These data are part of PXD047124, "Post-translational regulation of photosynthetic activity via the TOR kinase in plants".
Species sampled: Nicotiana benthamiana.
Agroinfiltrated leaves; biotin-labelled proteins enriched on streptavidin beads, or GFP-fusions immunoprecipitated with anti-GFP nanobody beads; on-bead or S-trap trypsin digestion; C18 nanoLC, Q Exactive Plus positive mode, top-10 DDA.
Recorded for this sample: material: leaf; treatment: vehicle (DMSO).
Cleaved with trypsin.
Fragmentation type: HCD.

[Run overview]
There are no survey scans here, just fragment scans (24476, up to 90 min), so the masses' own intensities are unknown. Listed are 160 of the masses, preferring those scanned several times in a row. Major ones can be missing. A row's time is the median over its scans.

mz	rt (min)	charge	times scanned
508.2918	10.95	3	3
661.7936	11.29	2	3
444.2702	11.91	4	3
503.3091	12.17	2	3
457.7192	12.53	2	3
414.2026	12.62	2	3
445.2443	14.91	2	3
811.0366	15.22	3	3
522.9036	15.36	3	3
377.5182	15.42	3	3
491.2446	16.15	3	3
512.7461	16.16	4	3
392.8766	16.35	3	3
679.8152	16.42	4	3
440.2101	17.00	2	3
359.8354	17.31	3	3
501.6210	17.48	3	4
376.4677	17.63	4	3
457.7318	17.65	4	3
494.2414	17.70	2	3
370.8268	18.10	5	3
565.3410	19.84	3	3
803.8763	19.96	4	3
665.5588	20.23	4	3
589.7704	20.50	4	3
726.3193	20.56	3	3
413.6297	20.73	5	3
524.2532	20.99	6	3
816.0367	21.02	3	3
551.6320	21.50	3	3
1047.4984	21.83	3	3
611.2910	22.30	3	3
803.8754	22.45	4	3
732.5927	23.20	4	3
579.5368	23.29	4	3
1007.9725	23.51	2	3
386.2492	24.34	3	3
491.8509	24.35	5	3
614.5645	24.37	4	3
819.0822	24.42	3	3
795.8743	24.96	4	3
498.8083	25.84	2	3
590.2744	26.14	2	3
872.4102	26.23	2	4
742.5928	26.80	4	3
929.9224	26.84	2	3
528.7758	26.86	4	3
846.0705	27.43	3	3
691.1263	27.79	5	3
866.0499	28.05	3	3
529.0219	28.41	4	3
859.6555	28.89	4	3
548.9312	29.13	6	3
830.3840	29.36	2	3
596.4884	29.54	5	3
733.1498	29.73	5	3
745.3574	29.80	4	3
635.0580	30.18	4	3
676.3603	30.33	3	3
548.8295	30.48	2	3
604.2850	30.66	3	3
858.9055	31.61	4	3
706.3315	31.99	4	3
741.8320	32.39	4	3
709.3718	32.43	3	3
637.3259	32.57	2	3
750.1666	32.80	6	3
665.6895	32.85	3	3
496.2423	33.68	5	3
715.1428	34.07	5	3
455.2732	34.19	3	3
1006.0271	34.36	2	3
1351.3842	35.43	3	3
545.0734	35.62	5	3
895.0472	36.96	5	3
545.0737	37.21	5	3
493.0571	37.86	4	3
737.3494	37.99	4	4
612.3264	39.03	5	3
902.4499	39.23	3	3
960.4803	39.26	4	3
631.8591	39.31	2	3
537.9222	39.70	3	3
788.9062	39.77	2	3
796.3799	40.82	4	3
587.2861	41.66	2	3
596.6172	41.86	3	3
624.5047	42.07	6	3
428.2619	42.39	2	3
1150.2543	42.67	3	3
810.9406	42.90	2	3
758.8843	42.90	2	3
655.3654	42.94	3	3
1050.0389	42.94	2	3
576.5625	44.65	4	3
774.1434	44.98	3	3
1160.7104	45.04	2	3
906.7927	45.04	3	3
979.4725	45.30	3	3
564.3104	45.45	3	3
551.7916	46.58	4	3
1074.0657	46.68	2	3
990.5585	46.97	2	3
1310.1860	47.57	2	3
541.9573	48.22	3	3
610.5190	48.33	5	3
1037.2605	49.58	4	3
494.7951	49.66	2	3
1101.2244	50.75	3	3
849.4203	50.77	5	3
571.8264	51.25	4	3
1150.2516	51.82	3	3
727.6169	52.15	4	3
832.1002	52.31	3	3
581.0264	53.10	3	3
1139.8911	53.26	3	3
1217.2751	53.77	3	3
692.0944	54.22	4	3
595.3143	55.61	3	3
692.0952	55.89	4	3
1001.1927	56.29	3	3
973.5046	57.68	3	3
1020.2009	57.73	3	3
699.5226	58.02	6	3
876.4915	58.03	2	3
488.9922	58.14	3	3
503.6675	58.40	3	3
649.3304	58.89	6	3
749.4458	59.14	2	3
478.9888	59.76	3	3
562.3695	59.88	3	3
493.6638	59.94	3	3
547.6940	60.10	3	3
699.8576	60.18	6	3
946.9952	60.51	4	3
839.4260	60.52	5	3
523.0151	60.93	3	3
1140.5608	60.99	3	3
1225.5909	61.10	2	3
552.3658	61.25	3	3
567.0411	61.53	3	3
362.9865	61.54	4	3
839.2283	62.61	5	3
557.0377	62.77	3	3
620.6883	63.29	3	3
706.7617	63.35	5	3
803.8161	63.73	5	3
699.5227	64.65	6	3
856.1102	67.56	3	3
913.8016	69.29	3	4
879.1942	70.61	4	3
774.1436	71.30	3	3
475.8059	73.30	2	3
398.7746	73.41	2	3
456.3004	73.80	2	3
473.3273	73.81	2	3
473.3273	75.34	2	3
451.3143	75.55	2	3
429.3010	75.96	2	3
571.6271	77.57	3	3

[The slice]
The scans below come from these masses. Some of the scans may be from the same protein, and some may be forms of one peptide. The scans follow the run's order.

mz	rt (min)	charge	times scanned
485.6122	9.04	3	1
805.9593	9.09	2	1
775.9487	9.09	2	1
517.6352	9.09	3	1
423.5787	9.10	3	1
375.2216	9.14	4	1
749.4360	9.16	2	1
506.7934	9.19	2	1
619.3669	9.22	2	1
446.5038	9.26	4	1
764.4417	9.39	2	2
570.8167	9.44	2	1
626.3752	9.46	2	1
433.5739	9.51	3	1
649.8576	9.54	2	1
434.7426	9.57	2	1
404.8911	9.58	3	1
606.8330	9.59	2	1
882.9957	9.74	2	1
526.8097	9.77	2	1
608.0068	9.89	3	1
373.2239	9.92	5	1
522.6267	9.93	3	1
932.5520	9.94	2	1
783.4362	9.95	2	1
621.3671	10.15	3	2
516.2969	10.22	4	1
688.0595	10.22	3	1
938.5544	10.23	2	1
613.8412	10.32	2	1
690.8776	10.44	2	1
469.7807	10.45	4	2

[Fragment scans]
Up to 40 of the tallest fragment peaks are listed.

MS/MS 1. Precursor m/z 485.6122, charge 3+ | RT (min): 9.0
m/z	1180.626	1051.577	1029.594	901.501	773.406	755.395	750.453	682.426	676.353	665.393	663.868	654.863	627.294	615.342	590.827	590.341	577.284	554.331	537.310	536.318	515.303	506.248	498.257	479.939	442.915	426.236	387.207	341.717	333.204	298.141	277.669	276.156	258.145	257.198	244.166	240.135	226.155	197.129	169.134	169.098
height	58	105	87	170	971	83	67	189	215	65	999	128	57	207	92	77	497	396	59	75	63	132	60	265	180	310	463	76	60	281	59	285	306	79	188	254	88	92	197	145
Top hit: KPAEKKPVATEEK (confident, 99%)
Fragment matches: 169.098 = int PA | 169.134 = int PV-CO | 197.129 = int PV | 226.155 = b2 | 257.198 = int KK | 258.145 = y2-H2O | 276.156 = y2 | 277.669 = b5 2+ | 298.141 = int PAE | 333.204 = b6-NH3 2+ | 341.717 = b6 2+ | 387.207 = y7 2+ | 426.236 = b4 | 442.915 = y12 3+ | 479.939 = prec-NH3 3+ | 498.257 = int PVATE | 506.248 = y4 | 515.303 = y9 2+ | 536.318 = b5-H2O | 537.310 = b5-NH3 | 554.331 = b5 | 577.284 = y5 | 590.341 = b11 2+ | 615.342 = y11 2+ | 654.863 = b12 2+ | 663.868 = y12 2+ | 665.393 = b6-NH3 | 676.353 = y6 | 682.426 = b6 | 755.395 = y7-H2O | 773.406 = y7 | 901.501 = y8 | 1029.594 = y9

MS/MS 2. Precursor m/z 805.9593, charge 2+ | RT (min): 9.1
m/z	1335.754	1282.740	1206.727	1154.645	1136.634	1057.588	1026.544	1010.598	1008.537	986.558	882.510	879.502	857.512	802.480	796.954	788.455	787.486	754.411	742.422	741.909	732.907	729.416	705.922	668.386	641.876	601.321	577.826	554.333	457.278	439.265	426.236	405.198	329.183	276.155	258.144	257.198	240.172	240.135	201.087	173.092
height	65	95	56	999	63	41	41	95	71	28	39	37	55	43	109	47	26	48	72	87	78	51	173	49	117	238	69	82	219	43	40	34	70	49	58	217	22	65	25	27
Top hit: AEKKPAEKKPVEEK (confident, 99%)
Fragment matches: 173.092 = a2 | 201.087 = b2 | 257.198 = int KK | 258.144 = y2-H2O | 276.155 = y2 | 329.183 = b3 | 405.198 = y3 | 426.236 = int KPAE | 439.265 = b4-H2O | 457.278 = b4 | 554.333 = b5 | 577.826 = y10 2+ | 601.321 = y5 | 641.876 = y11 2+ | 668.386 = b12 2+ | 705.922 = y12 2+ | 729.416 = y6 | 732.907 = b13 2+ | 754.411 = b7 | 796.954 = prec-H2O 2+ | 857.512 = y7 | 882.510 = b8 | 986.558 = y8 | 1010.598 = b9 | 1057.588 = y9 | 1136.634 = y10-H2O | 1154.645 = y10 | 1206.727 = b11 | 1282.740 = y11 | 1335.754 = b12

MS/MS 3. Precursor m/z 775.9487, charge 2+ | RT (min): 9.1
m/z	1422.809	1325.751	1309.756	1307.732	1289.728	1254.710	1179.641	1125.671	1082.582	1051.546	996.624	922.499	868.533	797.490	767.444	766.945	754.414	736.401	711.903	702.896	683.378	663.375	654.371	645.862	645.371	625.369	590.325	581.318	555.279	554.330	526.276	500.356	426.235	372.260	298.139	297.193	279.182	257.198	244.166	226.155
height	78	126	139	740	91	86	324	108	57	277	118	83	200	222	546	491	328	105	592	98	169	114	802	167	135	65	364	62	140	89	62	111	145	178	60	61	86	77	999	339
Top hit: KPAEEKAPAEKKPK (confident, 99%)
Fragment matches: 226.155 = b2 | 244.166 = y2 | 257.198 = int KK | 279.182 = b3-H2O | 297.193 = b3 | 298.139 = int PAE | 372.260 = y3 | 426.235 = b4 | 500.356 = y4 | 526.276 = b10 2+ | 554.330 = y10-H2O 2+ | 555.279 = b5 | 581.318 = b11-H2O 2+ | 590.325 = b11 2+ | 645.371 = b12-H2O 2+ | 645.862 = b12-NH3 2+ | 654.371 = b12 2+ | 663.375 = y12 2+ | 683.378 = b6 | 702.896 = b13 2+ | 711.903 = y13 2+ | 736.401 = b7-H2O | 754.414 = b7 | 766.945 = prec-H2O 2+ | 767.444 = prec-NH3 2+ | 797.490 = y7 | 868.533 = y8 | 922.499 = b9 | 996.624 = y9 | 1051.546 = b10 | 1125.671 = y10 | 1179.641 = b11 | 1254.710 = y11 | 1289.728 = b12-H2O | 1307.732 = b12 | 1325.751 = y12 | 1422.809 = y13

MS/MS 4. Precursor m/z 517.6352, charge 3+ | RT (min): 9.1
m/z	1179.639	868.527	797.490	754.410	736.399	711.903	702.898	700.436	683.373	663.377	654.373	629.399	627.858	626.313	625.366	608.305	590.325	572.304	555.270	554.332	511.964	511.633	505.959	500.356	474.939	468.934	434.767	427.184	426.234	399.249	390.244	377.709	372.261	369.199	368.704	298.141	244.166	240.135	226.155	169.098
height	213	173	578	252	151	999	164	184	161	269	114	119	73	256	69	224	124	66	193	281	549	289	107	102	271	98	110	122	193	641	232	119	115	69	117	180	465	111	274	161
Same neutral mass as scan 3, at another charge and at about the same time. Recurring here: that scan's b13 2+, y2, y3, y4, y7, y8, y12 2+ and y13 2+.
Top hit: KPAEEKAPAEKKPK (confident, 99%)
Fragment matches: 169.098 = int PA | 226.155 = b2 | 240.135 = int APA | 244.166 = y2 | 298.141 = int PAE | 368.704 = b7-H2O 2+ | 369.199 = b7-NH3 2+ | 372.261 = y3 | 377.709 = b7 2+ | 390.244 = y7-H2O 2+ | 399.249 = y7 2+ | 426.234 = b4 | 427.184 = int PAEE | 434.767 = y8 2+ | 474.939 = y13 3+ | 500.356 = y4 | 511.633 = prec-H2O 3+ | 511.964 = prec-NH3 3+ | 554.332 = y10-H2O 2+ | 590.325 = b11 2+ | 626.313 = int PAEEKA | 627.858 = y11 2+ | 629.399 = y5 | 654.373 = b12 2+ | 663.377 = y12 2+ | 683.373 = b6 | 700.436 = y6 | 702.898 = b13 2+ | 711.903 = y13 2+ | 736.399 = b7-H2O | 754.410 = b7 | 797.490 = y7 | 868.527 = y8 | 1179.639 = b11

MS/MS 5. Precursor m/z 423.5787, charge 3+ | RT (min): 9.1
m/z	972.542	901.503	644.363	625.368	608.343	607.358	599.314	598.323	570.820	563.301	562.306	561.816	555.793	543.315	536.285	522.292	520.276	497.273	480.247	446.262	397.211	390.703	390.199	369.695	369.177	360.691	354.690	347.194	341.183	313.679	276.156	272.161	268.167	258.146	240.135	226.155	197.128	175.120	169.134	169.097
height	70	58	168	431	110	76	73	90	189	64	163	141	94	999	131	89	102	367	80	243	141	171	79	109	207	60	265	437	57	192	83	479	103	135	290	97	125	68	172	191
Top hit: KPAAEKTPVAEK (confident, 99%)
Fragment matches: 169.097 = int PA | 169.134 = int PV-CO | 197.128 = int PV | 226.155 = b2 | 240.135 = b5-H2O 2+ | 258.146 = y2-H2O | 268.167 = int PVA | 272.161 = y5 2+ | 276.156 = y2 | 313.679 = y6-H2O 2+ | 347.194 = y3 | 369.177 = int PAAE | 397.211 = int PVAE | 446.262 = y4 | 480.247 = b5-NH3 | 497.273 = b5 | 522.292 = y10 2+ | 543.315 = y5 | 561.816 = b11 2+ | 562.306 = y11-NH3 2+ | 570.820 = y11 2+ | 598.323 = int PAAEKT | 607.358 = b6-H2O | 608.343 = b6-NH3 | 625.368 = b6 | 644.363 = y6 | 901.503 = y8 | 972.542 = y9

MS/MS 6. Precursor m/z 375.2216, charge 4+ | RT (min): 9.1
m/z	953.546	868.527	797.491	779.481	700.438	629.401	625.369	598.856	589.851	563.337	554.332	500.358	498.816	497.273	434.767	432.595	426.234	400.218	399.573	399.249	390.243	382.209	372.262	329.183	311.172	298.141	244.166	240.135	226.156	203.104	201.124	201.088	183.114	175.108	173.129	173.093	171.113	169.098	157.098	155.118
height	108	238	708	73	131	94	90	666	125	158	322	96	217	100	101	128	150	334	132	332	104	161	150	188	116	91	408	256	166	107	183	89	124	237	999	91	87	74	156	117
Top hit: TTVAEKAPAEKKPK (confident, 99%)
Fragment matches: 169.098 = int AP | 171.113 = int VA | 173.093 = int AE-CO | 173.129 = int TV-CO | 175.108 = a2 | 183.114 = int TV-H2O | 201.088 = int AE | 201.124 = int TV | 203.104 = b2 | 226.156 = y2-H2O | 240.135 = int APA | 244.166 = y2 | 298.141 = int PAE | 311.172 = int AEK-H2O | 329.183 = int AEK | 372.262 = y3 | 390.243 = y7-H2O 2+ | 399.249 = y7 2+ | 399.573 = y11 3+ | 400.218 = int AEKA | 426.234 = b9-H2O 2+ | 432.595 = y12 3+ | 434.767 = y8 2+ | 498.816 = y9 2+ | 500.358 = y4 | 554.332 = y10-H2O 2+ | 563.337 = y10 2+ | 589.851 = y11-H2O 2+ | 598.856 = y11 2+ | 629.401 = y5 | 700.438 = y6 | 779.481 = y7-H2O | 797.491 = y7 | 868.527 = y8

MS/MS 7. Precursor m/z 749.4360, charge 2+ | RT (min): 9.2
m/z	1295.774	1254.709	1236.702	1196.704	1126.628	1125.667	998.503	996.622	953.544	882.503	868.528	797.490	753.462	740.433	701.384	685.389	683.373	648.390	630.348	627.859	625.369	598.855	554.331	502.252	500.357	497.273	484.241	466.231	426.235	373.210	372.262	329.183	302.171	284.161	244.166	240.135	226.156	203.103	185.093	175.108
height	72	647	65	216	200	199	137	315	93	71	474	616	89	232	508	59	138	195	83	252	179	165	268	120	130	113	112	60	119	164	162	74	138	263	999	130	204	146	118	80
Same neutral mass as scan 6, at another charge and at about the same time. Shared peaks include scan 6's b2, y2, y3, y4, y7, y8 and y11 2+.
Top hit: TTVAEKAPAEKKPK (confident, 99%)
Fragment matches: 175.108 = a2 | 185.093 = b2-H2O | 203.103 = b2 | 226.156 = y2-H2O | 240.135 = int APA | 244.166 = y2 | 284.161 = b3-H2O | 302.171 = b3 | 329.183 = int AEK | 372.262 = y3 | 373.210 = b4 | 426.235 = b9-H2O 2+ | 484.241 = b5-H2O | 500.357 = y4 | 502.252 = b5 | 554.331 = y10-H2O 2+ | 598.855 = y11 2+ | 627.859 = b12 2+ | 630.348 = b6 | 648.390 = y12 2+ | 683.373 = b7-H2O | 701.384 = b7 | 740.433 = prec-H2O 2+ | 797.490 = y7 | 868.528 = y8 | 996.622 = y9 | 1125.667 = y10 | 1196.704 = y11 | 1236.702 = b12-H2O | 1254.709 = b12 | 1295.774 = y12

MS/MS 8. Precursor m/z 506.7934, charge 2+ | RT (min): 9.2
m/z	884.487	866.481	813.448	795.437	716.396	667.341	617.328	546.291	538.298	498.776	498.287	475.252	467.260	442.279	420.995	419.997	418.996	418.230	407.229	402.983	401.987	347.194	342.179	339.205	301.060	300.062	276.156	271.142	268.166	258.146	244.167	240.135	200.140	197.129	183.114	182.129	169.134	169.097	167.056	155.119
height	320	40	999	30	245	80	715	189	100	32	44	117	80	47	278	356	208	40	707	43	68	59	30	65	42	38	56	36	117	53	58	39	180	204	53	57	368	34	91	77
Top hit: KAPVAAGAAEK (confident, 99%)
Fragment matches: 169.097 = int AP | 169.134 = int PV-CO | 182.129 = b2-H2O | 183.114 = b2-NH3 | 197.129 = int PV | 200.140 = b2 | 258.146 = y2-H2O | 268.166 = int APV | 271.142 = int AAGA | 276.156 = y2 | 339.205 = int APVA | 347.194 = y3 | 407.229 = y9 2+ | 418.230 = y4 | 467.260 = int PVAAGA | 475.252 = y5 | 498.287 = prec-NH3 2+ | 546.291 = y6 | 617.328 = y7 | 716.396 = y8 | 795.437 = y9-H2O | 813.448 = y9 | 866.481 = b10 | 884.487 = y10

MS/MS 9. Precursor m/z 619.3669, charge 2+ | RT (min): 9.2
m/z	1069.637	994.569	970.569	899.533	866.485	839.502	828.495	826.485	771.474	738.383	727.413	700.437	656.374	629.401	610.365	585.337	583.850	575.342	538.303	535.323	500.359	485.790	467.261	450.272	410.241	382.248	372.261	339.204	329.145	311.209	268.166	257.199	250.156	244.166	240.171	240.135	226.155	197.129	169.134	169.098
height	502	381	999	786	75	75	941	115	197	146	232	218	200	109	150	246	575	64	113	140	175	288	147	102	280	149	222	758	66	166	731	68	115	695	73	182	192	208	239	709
Top hit: APVAAGAAEKKPK (confident, 99%)
Fragment matches: 169.098 = b2 | 169.134 = int PV-CO | 197.129 = int PV | 226.155 = y2-H2O | 240.171 = a3 | 244.166 = y2 | 250.156 = b3-H2O | 257.199 = int KK | 268.166 = b3 | 311.209 = a4 | 329.145 = int GAAE | 339.204 = b4 | 372.261 = y3 | 382.248 = a5 | 410.241 = b5 | 450.272 = y9 2+ | 467.261 = b6 | 485.790 = y10 2+ | 500.359 = y4 | 535.323 = y11 2+ | 538.303 = b7 | 575.342 = y12-NH3 2+ | 583.850 = y12 2+ | 610.365 = prec-H2O 2+ | 629.401 = y5 | 700.437 = y6 | 738.383 = b9 | 771.474 = y7 | 828.495 = y8 | 899.533 = y9 | 970.569 = y10 | 994.569 = b11 | 1069.637 = y11

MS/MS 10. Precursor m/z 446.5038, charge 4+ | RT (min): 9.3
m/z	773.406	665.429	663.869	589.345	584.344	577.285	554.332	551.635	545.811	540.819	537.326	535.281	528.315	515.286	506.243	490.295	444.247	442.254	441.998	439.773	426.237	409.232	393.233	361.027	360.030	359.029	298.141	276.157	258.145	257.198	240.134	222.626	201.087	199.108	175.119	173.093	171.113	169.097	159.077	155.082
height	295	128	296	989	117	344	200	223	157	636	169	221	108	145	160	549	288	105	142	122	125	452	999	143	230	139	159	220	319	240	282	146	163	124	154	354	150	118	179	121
Compared with scan 1, this peptide measures about 328.17 Da heavier. The peaks in common include that scan's y2, y4, y5, y7 and y12 2+. Moved by the same mass: that scan's b2 to 554.332 (b5 here).
Top hit: AEKKPAEKKPVATEEK (fairly confident, 90%)
Fragment matches: 173.093 = a2 | 201.087 = b2 | 258.145 = y2-H2O | 276.157 = y2 | 298.141 = int PAE | 426.237 = int KPAE | 441.998 = prec-H2O 4+ | 442.254 = prec-NH3 4+ | 506.243 = y4 | 528.315 = y14 3+ | 554.332 = b5 | 577.285 = y5 | 663.869 = y12 2+ | 773.406 = y7

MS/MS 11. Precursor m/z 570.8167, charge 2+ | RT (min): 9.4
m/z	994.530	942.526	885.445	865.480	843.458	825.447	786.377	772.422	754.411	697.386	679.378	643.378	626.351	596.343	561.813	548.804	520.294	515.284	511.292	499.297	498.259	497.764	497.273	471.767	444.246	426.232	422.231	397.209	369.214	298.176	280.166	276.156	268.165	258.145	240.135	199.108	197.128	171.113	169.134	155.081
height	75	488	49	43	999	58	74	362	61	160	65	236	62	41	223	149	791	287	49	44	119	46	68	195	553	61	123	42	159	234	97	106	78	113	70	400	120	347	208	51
Top hit: TPVAEKAPAEK (confident, 99%)
Fragment matches: 169.134 = int PV-CO | 171.113 = a2 | 197.128 = int PV | 199.108 = b2 | 240.135 = int APA | 258.145 = y5 2+ | 268.165 = int PVA | 276.156 = y2 | 280.166 = b3-H2O | 298.176 = b3 | 369.214 = b4 | 397.209 = int PVAE | 422.231 = y8 2+ | 426.232 = y4-H2O | 444.246 = y4 | 471.767 = y9 2+ | 497.273 = y5-H2O | 497.764 = b10 2+ | 498.259 = b5 | 511.292 = y10-H2O 2+ | 515.284 = y5 | 520.294 = y10 2+ | 561.813 = prec-H2O 2+ | 596.343 = int PVAEKA | 626.351 = b6 | 643.378 = y6 | 679.378 = b7-H2O | 697.386 = b7 | 754.411 = y7-H2O | 772.422 = y7 | 825.447 = y8-H2O | 843.458 = y8 | 865.480 = b9 | 942.526 = y9 | 994.530 = b10

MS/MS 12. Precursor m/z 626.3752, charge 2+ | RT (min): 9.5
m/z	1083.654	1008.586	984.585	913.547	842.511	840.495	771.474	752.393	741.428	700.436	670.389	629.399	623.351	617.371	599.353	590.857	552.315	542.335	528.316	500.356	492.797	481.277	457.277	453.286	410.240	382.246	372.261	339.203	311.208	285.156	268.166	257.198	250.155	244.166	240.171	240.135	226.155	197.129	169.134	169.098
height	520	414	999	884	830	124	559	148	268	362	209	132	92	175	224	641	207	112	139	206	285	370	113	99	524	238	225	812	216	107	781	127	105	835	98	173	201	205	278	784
Top hit: none found

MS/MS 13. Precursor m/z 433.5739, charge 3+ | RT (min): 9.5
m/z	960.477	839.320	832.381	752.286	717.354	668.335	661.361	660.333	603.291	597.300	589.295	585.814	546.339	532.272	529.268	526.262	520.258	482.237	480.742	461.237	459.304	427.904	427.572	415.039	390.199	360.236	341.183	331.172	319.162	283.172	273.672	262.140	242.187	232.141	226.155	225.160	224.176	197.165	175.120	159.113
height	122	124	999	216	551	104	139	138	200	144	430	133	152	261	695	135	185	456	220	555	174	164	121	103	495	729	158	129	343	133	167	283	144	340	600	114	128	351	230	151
Top hit: KLPKDGAGAAAGDK (fairly confident, 85%)
Fragment matches: 224.176 = b2-H2O | 225.160 = b2-NH3 | 226.155 = int PK | 242.187 = b2 | 262.140 = y2 | 283.172 = b5-NH3 2+ | 319.162 = y3 | 341.183 = int PKD | 390.199 = y4 | 427.572 = prec-H2O 3+ | 427.904 = prec-H2O 3+ isotope | 461.237 = y5 | 480.742 = y11 2+ | 520.258 = y12-H2O 2+ | 526.262 = int PKDGAG | 529.268 = y12 2+ | 532.272 = y6 | 585.814 = y13 2+ | 589.295 = y7 | 660.333 = y8 | 717.354 = y9 | 832.381 = y10 | 960.477 = y11

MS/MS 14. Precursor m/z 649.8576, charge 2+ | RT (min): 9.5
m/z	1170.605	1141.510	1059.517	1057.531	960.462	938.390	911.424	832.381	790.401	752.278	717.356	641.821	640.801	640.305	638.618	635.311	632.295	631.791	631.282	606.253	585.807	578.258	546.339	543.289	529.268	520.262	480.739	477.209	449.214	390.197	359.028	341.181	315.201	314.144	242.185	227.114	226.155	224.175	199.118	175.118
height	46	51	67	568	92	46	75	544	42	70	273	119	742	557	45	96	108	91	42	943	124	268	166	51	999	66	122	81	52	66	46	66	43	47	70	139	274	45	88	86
Top hit: KLPKDGAGAAAGDK (tentative, 45%); alternatively KLPKDGGAAAAGDK (tentative, 40%)
The fragments do not clearly separate these candidates.
Fragment matches (top candidate): 224.175 = b2-H2O | 226.155 = int PK | 242.185 = b2 | 341.181 = int PKD | 390.197 = y4 | 480.739 = y11 2+ | 520.262 = y12-H2O 2+ | 529.268 = y12 2+ | 585.807 = y13 2+ | 717.356 = y9 | 832.381 = y10 | 960.462 = y11 | 1057.531 = y12 | 1170.605 = y13

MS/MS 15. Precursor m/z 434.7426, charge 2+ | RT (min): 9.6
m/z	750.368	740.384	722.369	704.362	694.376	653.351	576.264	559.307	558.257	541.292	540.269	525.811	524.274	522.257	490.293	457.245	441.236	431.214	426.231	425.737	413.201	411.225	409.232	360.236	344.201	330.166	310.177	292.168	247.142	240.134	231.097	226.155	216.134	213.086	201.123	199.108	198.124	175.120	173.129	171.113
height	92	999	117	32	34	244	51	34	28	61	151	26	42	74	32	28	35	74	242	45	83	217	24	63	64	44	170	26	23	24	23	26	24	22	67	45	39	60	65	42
Top hit: KSIETYK (confident, 99%)
Fragment matches: 173.129 = int SI-CO | 198.124 = b2-H2O | 199.108 = b2-NH3 | 201.123 = int SI | 213.086 = int ET-H2O | 216.134 = b2 | 231.097 = int ET | 292.168 = y2-H2O | 310.177 = y2 | 330.166 = int SIE | 411.225 = y3 | 425.737 = prec-H2O 2+ | 426.231 = prec-NH3 2+ | 431.214 = int SIET | 441.236 = b4-NH3 | 522.257 = y4-H2O | 540.269 = y4 | 559.307 = b5 | 653.351 = y5 | 694.376 = a6 | 704.362 = b6-H2O | 722.369 = b6 | 740.384 = y6

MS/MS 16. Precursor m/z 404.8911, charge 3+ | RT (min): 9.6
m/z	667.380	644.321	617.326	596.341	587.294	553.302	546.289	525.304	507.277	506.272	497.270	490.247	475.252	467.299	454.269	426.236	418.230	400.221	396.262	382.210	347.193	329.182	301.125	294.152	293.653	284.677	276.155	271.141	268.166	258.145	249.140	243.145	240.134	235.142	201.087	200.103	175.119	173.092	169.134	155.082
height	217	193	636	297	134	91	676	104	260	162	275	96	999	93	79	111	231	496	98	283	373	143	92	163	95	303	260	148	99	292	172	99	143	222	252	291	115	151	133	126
Against scan 8, this peptide measures about 200.08 Da heavier. The peaks in common include scan 8's y2, y3, y4, y5, y6 and y7. Shifted by that mass: scan 8's b2 to 400.221 (b4 here).
Top hit: AEKAPVAAGAAEK (confident, 99%)
Fragment matches: 173.092 = a2 | 200.103 = int AAG | 201.087 = b2 | 240.134 = b5-H2O 2+ | 249.140 = b5 2+ | 258.145 = y2-H2O | 268.166 = int APV | 271.141 = int AAGA | 276.155 = y2 | 329.182 = b3 | 347.193 = y3 | 382.210 = b4-H2O | 396.262 = int KAPV | 400.221 = b4 | 418.230 = y4 | 426.236 = int EKAP | 475.252 = y5 | 497.270 = b5 | 546.289 = y6 | 596.341 = b6 | 617.326 = y7 | 667.380 = b7

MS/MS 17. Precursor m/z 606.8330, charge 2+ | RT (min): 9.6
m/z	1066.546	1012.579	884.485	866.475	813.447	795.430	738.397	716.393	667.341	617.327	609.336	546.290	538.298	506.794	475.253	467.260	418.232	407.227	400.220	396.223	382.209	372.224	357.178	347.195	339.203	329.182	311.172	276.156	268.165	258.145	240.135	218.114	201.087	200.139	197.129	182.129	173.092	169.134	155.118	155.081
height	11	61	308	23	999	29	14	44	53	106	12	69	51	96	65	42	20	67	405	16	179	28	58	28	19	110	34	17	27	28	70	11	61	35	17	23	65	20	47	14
Same neutral mass as scan 16, in a different charge state and at about the same time. Shared peaks include that scan's b3, b4, y2, y3, y4, y5, y6 and y7.
Top hit: AEKAPVAAGAAEK (confident, 99%)
Fragment matches: 169.134 = int PV-CO | 173.092 = a2 | 197.129 = int PV | 200.139 = int KA | 201.087 = b2 | 258.145 = y2-H2O | 268.165 = int APV | 276.156 = y2 | 311.172 = b3-H2O | 329.182 = b3 | 339.203 = int APVA | 347.195 = y3 | 372.224 = a4 | 382.209 = b4-H2O | 396.223 = int PVAAG | 400.220 = b4 | 407.227 = y9 2+ | 418.232 = y4 | 467.260 = int PVAAGA | 475.253 = y5 | 506.794 = y11 2+ | 546.290 = y6 | 617.327 = y7 | 716.393 = y8 | 795.430 = b9 | 813.447 = y9 | 866.475 = b10 | 884.485 = y10 | 1012.579 = y11 | 1066.546 = b12

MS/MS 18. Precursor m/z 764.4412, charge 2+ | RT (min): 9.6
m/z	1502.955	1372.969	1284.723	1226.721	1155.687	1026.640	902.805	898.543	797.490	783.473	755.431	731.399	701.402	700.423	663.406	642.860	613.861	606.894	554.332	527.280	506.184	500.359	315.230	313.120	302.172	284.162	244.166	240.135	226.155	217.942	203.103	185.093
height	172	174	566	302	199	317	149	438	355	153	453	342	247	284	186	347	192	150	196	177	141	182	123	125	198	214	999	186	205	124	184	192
Top hit: TTVAEKTPAEKKPK (confident, 99%)
Fragment matches: 185.093 = b2-H2O | 203.103 = b2 | 226.155 = y2-H2O | 244.166 = y2 | 284.162 = b3-H2O | 302.172 = b3 | 500.359 = y4 | 554.332 = int PAEKK | 613.861 = y11 2+ | 642.860 = b12 2+ | 663.406 = y12 2+ | 731.399 = b7 | 755.431 = prec-H2O 2+ | 797.490 = y7 | 898.543 = y8 | 1026.640 = y9 | 1155.687 = y10 | 1226.721 = y11 | 1284.723 = b12

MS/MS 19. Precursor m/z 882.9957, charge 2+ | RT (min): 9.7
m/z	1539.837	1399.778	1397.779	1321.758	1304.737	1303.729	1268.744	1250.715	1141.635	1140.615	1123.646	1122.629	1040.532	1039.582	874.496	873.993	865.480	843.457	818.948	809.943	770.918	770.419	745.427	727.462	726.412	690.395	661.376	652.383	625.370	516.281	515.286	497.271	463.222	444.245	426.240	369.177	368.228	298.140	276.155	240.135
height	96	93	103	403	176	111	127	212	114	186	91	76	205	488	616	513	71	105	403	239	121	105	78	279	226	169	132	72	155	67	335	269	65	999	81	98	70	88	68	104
Against scan 5, this peptide measures about 496.26 Da heavier. Shared peaks include scan 5's b5, b6 and y2. Shifted by that mass, divided by the ion's charge: scan 5's b11 2+ to 809.943 (b16 2+ here), y3 to 843.457 (y8 here), y5 to 1039.582 (y10 here), y6 to 1140.615 (y11 here), y8 to 1397.779 (y13 here).
Top hit: KPAAEKTPVAEKAPAEK (confident, 99%)
Fragment matches: 240.135 = int PAA | 276.155 = y2 | 298.140 = int PAE | 368.228 = b4 | 369.177 = int PAAE | 426.240 = y4-H2O | 444.245 = y4 | 497.271 = b5 | 515.286 = y5 | 625.370 = b6 | 652.383 = b13-H2O 2+ | 661.376 = b13 2+ | 726.412 = b7 | 745.427 = b15 2+ | 770.419 = y15 2+ | 770.918 = y15 2+ isotope | 809.943 = b16 2+ | 818.948 = y16 2+ | 843.457 = y8 | 873.993 = prec-H2O 2+ | 874.496 = prec-NH3 2+ | 1039.582 = y10 | 1122.629 = b11 | 1140.615 = y11 | 1250.715 = b12 | 1268.744 = y12 | 1303.729 = b13-H2O | 1304.737 = b13-NH3 | 1321.758 = b13 | 1397.779 = y13 | 1539.837 = y15

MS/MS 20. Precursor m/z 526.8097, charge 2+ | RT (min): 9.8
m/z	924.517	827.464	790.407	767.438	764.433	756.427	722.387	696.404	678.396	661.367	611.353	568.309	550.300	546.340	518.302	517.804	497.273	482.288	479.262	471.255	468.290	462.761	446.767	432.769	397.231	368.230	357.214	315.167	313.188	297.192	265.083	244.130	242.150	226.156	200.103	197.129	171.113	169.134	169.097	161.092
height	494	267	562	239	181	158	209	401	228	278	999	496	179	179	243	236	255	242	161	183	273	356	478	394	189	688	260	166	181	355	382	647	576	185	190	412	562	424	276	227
Top hit: KPAAEKAPVAA (confident, 99%)
Fragment matches: 161.092 = y2 | 169.097 = int PA | 169.134 = int PV-CO | 171.113 = int VA | 197.129 = int PV | 226.156 = b2 | 242.150 = y3-H2O | 297.192 = b3 | 313.188 = b6 2+ | 357.214 = y4 | 368.230 = b4 | 397.231 = b8 2+ | 446.767 = b9 2+ | 462.761 = y10 2+ | 479.262 = b5-H2O | 482.288 = b10 2+ | 497.273 = b5 | 517.804 = prec-H2O 2+ | 518.302 = prec-NH3 2+ | 568.309 = int PAAEKA | 678.396 = b7-H2O | 696.404 = b7 | 756.427 = y8 | 827.464 = y9 | 924.517 = y10

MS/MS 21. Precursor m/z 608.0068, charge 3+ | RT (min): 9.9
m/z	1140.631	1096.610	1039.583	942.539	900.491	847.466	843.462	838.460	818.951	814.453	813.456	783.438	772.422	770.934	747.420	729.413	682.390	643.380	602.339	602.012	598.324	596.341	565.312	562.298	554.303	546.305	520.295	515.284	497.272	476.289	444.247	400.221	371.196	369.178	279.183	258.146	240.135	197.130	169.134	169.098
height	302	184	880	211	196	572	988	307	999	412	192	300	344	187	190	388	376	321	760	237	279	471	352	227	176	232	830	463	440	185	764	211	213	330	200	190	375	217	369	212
Top hit: [Carbamidomethyl]-KPAAEKTPVAEKAPAEK (tentative, 40%); alternatively KPAAEK[Carbamidomethyl]TPVAEKAPAEK (doubtful, 15%); alternatively K[Carbamidomethyl]PAAEKTPVAEKAPAEK (doubtful, 10%); alternatively KPAAE[Carbamidomethyl]KTPVAEKAPAEK (doubtful, 5%)
Too few site-determining ions to place the modification firmly.
Fragment matches (top candidate): 169.098 = b3-NH3 2+ | 169.134 = int PV-CO | 197.130 = int PV | 240.135 = int PAA | 258.146 = y5 2+ | 369.178 = int PAAE | 400.221 = int AAEK | 444.247 = y4 | 497.272 = y5-H2O | 515.284 = y5 | 520.295 = y10 2+ | 546.305 = y16 3+ | 596.341 = int PVAEKA | 598.324 = int PAAEKT | 602.339 = prec-NH3 3+ | 643.380 = y6 | 682.390 = b6 | 729.413 = b14-H2O 2+ | 772.422 = y7 | 783.438 = b7 | 818.951 = y16 2+ | 838.460 = b16 2+ | 843.462 = y8 | 1039.583 = y10 | 1140.631 = y11

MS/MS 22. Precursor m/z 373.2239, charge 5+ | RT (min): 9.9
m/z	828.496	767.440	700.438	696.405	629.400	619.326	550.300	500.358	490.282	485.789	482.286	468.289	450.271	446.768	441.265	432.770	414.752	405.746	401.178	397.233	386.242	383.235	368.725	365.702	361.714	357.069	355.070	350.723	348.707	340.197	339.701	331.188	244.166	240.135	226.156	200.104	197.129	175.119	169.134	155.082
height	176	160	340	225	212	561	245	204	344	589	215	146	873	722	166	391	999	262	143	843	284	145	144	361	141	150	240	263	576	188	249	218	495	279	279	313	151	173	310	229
Relative to scan 9, this peptide measures about 624.36 Da heavier. Recurring here: that scan's y2, y4, y5, y6, y8, y9 2+ and y10 2+.
Top hit: KPAAEKAPVAAGAAEKKPK (confident, 99%)
Fragment matches: 169.134 = int PV-CO | 197.129 = int PV | 200.104 = int AAG | 226.156 = b2 | 240.135 = b5-H2O 2+ | 244.166 = y2 | 339.701 = b7-H2O 2+ | 340.197 = b7-NH3 2+ | 348.707 = b7 2+ | 350.723 = y6 2+ | 386.242 = y7 2+ | 397.233 = b8 2+ | 405.746 = y8-H2O 2+ | 414.752 = y8 2+ | 441.265 = y9-H2O 2+ | 446.768 = b9 2+ | 450.271 = y9 2+ | 482.286 = b10 2+ | 485.789 = y10 2+ | 500.358 = y4 | 629.400 = y5 | 696.405 = b7 | 700.438 = y6 | 828.496 = y8

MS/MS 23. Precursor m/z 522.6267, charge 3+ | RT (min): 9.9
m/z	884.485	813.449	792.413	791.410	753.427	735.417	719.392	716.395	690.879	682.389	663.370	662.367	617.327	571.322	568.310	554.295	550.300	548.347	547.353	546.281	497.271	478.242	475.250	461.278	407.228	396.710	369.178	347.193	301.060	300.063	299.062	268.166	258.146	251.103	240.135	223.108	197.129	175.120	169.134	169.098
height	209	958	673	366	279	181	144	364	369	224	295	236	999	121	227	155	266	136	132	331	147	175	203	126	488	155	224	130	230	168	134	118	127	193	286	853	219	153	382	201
Top hit: [Carbamidomethyl]-KPAAEKAPVAAGAAEK (tentative, 45%); alternatively K[Carbamidomethyl]PAAEKAPVAAGAAEK (doubtful, 25%)
Too few site-determining ions to place the modification firmly.
Fragment matches (top candidate): 169.098 = b3-NH3 2+ | 169.134 = int PV-CO | 197.129 = int PV | 240.135 = int PAA | 258.146 = y2-H2O | 268.166 = int APV | 347.193 = y3 | 369.178 = int PAAE | 407.228 = y9 2+ | 475.250 = y5 | 497.271 = int PAAEK | 554.295 = b5 | 568.310 = int PAAEKA | 617.327 = y7 | 682.389 = b6 | 690.879 = y15 2+ | 716.395 = y8 | 735.417 = b7-H2O | 753.427 = b7 | 813.449 = y9 | 884.485 = y10

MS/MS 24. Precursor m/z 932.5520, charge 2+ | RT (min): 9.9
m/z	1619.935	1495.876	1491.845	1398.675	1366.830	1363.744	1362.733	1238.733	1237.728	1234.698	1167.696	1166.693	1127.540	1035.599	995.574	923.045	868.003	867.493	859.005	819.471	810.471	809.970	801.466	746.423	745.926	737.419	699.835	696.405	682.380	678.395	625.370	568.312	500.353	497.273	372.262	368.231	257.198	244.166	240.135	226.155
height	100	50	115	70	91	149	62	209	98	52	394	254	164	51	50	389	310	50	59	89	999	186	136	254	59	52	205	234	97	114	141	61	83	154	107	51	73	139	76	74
Top hit: KPAAEKAPVAAGAAEKKPK with an M+2 precursor (confident, 99%)
Fragment matches: 226.155 = b2 | 240.135 = int PAA | 244.166 = y2 | 257.198 = int KK | 368.231 = b4 | 372.262 = y3 | 497.273 = b5 | 500.353 = y4 | 568.312 = int PAAEKA | 625.370 = b6 | 678.395 = b7-H2O | 696.405 = b7 | 745.926 = b16 2+ | 746.423 = b16 2+ isotope | 809.970 = b17 2+ | 810.471 = b17 2+ isotope | 867.493 = y18 2+ | 923.045 = prec-NH3 2+ | 1166.693 = y12 | 1167.696 = y12 isotope | 1237.728 = y13 | 1238.733 = y13 isotope | 1362.733 = b15 | 1363.744 = b15 isotope

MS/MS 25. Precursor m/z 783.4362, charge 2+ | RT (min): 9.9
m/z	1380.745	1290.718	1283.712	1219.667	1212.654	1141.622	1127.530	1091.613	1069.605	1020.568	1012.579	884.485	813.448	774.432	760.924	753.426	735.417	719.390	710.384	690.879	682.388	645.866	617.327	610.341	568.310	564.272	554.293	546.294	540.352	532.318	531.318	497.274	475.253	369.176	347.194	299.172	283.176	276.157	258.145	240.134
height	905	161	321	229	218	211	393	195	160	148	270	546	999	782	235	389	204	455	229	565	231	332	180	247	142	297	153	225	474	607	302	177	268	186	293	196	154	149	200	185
Top hit: [Carbamidomethyl]-KPAAEKAPVAAGAAEK (tentative, 50%); alternatively K[Carbamidomethyl]PAAEKAPVAAGAAEK (tentative, 40%)
Too few site-determining ions to place the modification firmly.
Fragment matches (top candidate): 240.134 = int PAA | 258.145 = y2-H2O | 276.157 = y2 | 283.176 = b2 | 299.172 = int VAAG | 347.194 = y3 | 369.176 = int PAAE | 475.253 = y5 | 497.274 = int PAAEK | 546.294 = y6 | 554.293 = b5 | 568.310 = int PAAEKA | 610.341 = b13 2+ | 617.327 = y7 | 645.866 = b14 2+ | 682.388 = b6 | 690.879 = y15 2+ | 710.384 = b15 2+ | 735.417 = b7-H2O | 753.426 = b7 | 774.432 = prec-H2O 2+ | 813.448 = y9 | 884.485 = y10 | 1012.579 = y11 | 1091.613 = b11 | 1141.622 = y12 | 1212.654 = y13 | 1219.667 = b13 | 1283.712 = y14 | 1290.718 = b14 | 1380.745 = y15

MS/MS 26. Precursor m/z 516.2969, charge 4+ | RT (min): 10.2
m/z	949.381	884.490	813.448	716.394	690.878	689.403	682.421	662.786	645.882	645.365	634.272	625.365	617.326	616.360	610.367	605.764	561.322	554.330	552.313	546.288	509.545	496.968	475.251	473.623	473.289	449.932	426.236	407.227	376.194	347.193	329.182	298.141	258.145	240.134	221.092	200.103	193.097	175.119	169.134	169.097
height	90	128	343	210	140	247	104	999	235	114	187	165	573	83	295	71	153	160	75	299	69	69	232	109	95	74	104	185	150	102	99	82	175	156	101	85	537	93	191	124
Against scan 16, the neutral mass is about 849.51 Da heavier. The peaks in common include scan 16's y3, y5, y6 and y7.
Top hit: KPAEKKPAAEKAPVAAGAAEK (confident, 99%)
Fragment matches: 169.097 = int PA | 200.103 = int AAG | 240.134 = int PAA | 258.145 = y2-H2O | 298.141 = int PAE | 329.182 = y3-H2O | 347.193 = y3 | 407.227 = y9 2+ | 426.236 = b4 | 475.251 = y5 | 546.288 = y6 | 554.330 = b5 | 616.360 = b12-H2O 2+ | 617.326 = y7 | 625.365 = b12 2+ | 645.365 = y20 3+ | 682.421 = b6 | 690.878 = y15 2+ | 716.394 = y8 | 813.448 = y9 | 884.490 = y10

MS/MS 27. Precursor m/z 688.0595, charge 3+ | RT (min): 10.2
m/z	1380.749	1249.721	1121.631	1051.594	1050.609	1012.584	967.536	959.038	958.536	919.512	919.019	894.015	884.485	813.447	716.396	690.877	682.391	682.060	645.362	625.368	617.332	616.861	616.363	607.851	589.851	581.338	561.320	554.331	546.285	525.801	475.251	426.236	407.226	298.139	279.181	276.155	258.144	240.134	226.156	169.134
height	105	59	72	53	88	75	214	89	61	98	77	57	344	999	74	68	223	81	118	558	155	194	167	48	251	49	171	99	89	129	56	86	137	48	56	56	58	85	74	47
Same neutral mass as scan 26, at another charge and at about the same time. Shared peaks include scan 26's y6, y7, y8, y9, y9 2+, y10, y15 2+ and y20 3+.
Top hit: KPAEKKPAAEKAPVAAGAAEK (confident, 99%)
Fragment matches: 226.156 = b2 | 240.134 = int PAA | 258.144 = y2-H2O | 276.155 = y2 | 279.181 = b3-H2O | 298.139 = int PAE | 407.226 = y9 2+ | 426.236 = b4 | 475.251 = y5 | 525.801 = b10 2+ | 546.285 = y6 | 554.331 = b5 | 581.338 = b11-NH3 2+ | 589.851 = b11 2+ | 616.363 = b12-H2O 2+ | 616.861 = b12-NH3 2+ | 617.332 = y7 | 625.368 = b12 2+ | 645.362 = y20 3+ | 682.060 = prec-H2O 3+ | 682.391 = prec-NH3 3+ | 690.877 = y15 2+ | 716.396 = y8 | 813.447 = y9 | 884.485 = y10 | 894.015 = b19 2+ | 919.019 = y19 2+ | 958.536 = b20 2+ | 959.038 = y20-NH3 2+ | 967.536 = y20 2+ | 1012.584 = y11 | 1050.609 = b10 | 1249.721 = b12 | 1380.749 = y15

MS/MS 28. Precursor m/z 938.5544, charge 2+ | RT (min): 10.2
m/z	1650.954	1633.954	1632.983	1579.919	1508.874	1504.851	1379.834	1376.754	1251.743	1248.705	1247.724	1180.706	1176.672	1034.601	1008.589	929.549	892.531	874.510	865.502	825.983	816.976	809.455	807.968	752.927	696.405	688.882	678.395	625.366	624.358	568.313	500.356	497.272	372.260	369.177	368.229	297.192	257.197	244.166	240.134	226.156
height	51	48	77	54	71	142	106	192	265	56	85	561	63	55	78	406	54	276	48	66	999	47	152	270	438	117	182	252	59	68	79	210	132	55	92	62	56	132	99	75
Top hit: unidentified

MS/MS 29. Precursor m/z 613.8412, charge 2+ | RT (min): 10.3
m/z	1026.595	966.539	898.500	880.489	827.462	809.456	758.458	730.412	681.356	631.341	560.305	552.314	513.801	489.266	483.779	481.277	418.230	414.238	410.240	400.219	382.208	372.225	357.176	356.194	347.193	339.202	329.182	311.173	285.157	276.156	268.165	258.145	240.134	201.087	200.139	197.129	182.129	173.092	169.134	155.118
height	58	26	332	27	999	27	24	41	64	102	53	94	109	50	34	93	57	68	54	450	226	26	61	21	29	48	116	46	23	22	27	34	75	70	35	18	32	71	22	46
Top hit: AEVKAPAAAAAEK (tentative, 50%); alternatively AVEKAPAAAAAEK (doubtful, 25%)
The peaks leave doubt about the order of one residue pair.
Fragment matches (top candidate): 173.092 = a2 | 201.087 = b2 | 240.134 = int APA | 258.145 = y2-H2O | 276.156 = y2 | 285.157 = int AAAA | 311.173 = int APAA | 329.182 = y3-H2O | 347.193 = y3 | 382.208 = int PAAAA | 400.219 = y9 2+ | 410.240 = b4-H2O | 418.230 = y4 | 481.277 = b5-H2O | 489.266 = y5 | 513.801 = y11 2+ | 560.305 = y6 | 631.341 = y7 | 809.456 = b9 | 880.489 = b10 | 1026.595 = y11

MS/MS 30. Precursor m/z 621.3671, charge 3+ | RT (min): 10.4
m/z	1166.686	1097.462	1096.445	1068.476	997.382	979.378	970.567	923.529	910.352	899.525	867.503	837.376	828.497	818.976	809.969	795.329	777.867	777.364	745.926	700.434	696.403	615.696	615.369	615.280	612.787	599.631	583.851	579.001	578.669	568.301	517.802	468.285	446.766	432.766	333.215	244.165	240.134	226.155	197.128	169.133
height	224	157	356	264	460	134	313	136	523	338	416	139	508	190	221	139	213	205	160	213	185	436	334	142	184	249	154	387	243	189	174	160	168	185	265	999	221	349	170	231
Same neutral mass as scan 22, in a different charge state and at about the same time. The peaks in common include that scan's b2, b7, b9 2+, y2, y6 and y8.
Top hit: KPAAEKAPVAAGAAEKKPK (confident, 99%)
Fragment matches: 169.133 = int PV-CO | 197.128 = int PV | 226.155 = b2 | 240.134 = b5-H2O 2+ | 244.165 = y2 | 446.766 = b9 2+ | 517.802 = b11 2+ | 578.669 = y18 3+ | 579.001 = y18 3+ isotope | 583.851 = y12 2+ | 615.369 = prec-H2O 3+ | 615.696 = prec-NH3 3+ | 696.403 = b7 | 700.434 = y6 | 745.926 = b16 2+ | 809.969 = b17 2+ | 818.976 = y17 2+ | 828.497 = y8 | 867.503 = y18 2+ | 899.525 = y9 | 970.567 = y10 | 1166.686 = y12

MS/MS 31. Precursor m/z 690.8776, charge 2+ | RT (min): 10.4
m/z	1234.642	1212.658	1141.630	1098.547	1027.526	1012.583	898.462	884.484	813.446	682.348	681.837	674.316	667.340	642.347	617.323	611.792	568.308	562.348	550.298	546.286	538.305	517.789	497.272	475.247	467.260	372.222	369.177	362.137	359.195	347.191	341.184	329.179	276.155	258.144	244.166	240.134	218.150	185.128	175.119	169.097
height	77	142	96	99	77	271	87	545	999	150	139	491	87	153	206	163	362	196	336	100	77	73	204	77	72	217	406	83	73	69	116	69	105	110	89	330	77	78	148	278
Against scan 16, the neutral mass is about 168.09 Da heavier. The peaks in common include that scan's y2, y3, y5, y6 and y7. Shifted by that mass: that scan's b2 to 369.177 (b4 here), b3 to 497.272 (b5 here), b4 to 568.308 (b6 here).
Top hit: PAAEKAPVAAGAAEK (confident, 99%)
Fragment matches: 169.097 = b2 | 240.134 = b3 | 258.144 = y2-H2O | 276.155 = y2 | 329.179 = y3-H2O | 341.184 = a4 | 347.191 = y3 | 369.177 = b4 | 467.260 = int PVAAGA | 475.247 = y5 | 497.272 = b5 | 517.789 = b12 2+ | 546.286 = y6 | 550.298 = b6-H2O | 568.308 = b6 | 617.323 = y7 | 642.347 = y14 2+ | 813.446 = y9 | 884.484 = y10 | 1012.583 = y11 | 1141.630 = y12 | 1212.658 = y13 | 1234.642 = b14

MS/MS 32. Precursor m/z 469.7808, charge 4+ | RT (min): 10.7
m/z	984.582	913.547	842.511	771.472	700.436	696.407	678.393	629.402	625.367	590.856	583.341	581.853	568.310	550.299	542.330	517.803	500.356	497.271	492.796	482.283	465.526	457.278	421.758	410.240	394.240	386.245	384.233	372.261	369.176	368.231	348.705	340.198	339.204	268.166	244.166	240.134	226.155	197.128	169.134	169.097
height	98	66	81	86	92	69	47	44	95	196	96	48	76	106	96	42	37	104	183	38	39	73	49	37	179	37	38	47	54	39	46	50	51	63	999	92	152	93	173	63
Top hit: unidentified

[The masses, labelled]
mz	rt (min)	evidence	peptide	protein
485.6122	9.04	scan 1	KPAEKKPVATEEK	a variant or close relative of H2b
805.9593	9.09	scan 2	AEKKPAEKKPVEEK	a variant or close relative of H2b
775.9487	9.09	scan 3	KPAEEKAPAEKKPK	a variant or close relative of H2b
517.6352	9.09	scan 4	KPAEEKAPAEKKPK	a variant or close relative of H2b
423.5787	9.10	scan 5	KPAAEKTPVAEK	a variant or close relative of H2b
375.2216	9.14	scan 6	TTVAEKAPAEKKPK	a variant or close relative of H2b
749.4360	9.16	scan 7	TTVAEKAPAEKKPK	a variant or close relative of H2b
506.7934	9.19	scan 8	KAPVAAGAAEK	H2b
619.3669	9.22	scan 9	APVAAGAAEKKPK	H2b
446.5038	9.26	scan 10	AEKKPAEKKPVATEEK	a variant or close relative of H2b
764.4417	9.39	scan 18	TTVAEKTPAEKKPK	a variant or close relative of H2b
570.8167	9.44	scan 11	TPVAEKAPAEK	a variant or close relative of H2b
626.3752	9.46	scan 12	unassigned	-
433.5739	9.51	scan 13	KLPKDGAGAAAGDK	H2b
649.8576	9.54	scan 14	KLPKDGAGAAAGDK (only a guess)	H2b, if the peptide is right
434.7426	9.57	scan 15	KSIETYK	a variant or close relative of H2b
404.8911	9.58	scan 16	AEKAPVAAGAAEK	H2b
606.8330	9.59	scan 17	AEKAPVAAGAAEK	H2b
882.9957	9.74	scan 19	KPAAEKTPVAEKAPAEK	a variant or close relative of H2b
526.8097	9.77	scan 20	KPAAEKAPVAA	H2b
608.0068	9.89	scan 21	[Carbamidomethyl]-KPAAEKTPVAEKAPAEK (only a guess)	a variant or close relative of H2b, if the peptide is right
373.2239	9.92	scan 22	KPAAEKAPVAAGAAEKKPK	H2b
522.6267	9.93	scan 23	[Carbamidomethyl]-KPAAEKAPVAAGAAEK (only a guess)	H2b, if the peptide is right
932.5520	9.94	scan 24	KPAAEKAPVAAGAAEKKPK with an M+2 precursor	H2b
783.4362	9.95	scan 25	[Carbamidomethyl]-KPAAEKAPVAAGAAEK (site uncertain)	H2b
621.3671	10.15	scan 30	KPAAEKAPVAAGAAEKKPK	H2b
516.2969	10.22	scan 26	KPAEKKPAAEKAPVAAGAAEK	H2b
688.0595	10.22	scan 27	KPAEKKPAAEKAPVAAGAAEK	H2b
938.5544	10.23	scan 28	unassigned	-
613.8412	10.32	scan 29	AEVKAPAAAAAEK (uncertain)	-
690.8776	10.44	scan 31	PAAEKAPVAAGAAEK	H2b
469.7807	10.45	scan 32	unassigned	-

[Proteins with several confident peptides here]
- Scans 1, 2, 3, 4, 5, 6, 7, 8, 9, 10, 11, 13, 15, 16, 17, 18, 19, 20, 22, 24, 25, 26, 27, 30 and 31: 19 peptides of Histone H2B (H2b, A2IBL2, Nicotiana benthamiana) or of its close relatives. Scans 14, 21 and 23 may belong here too.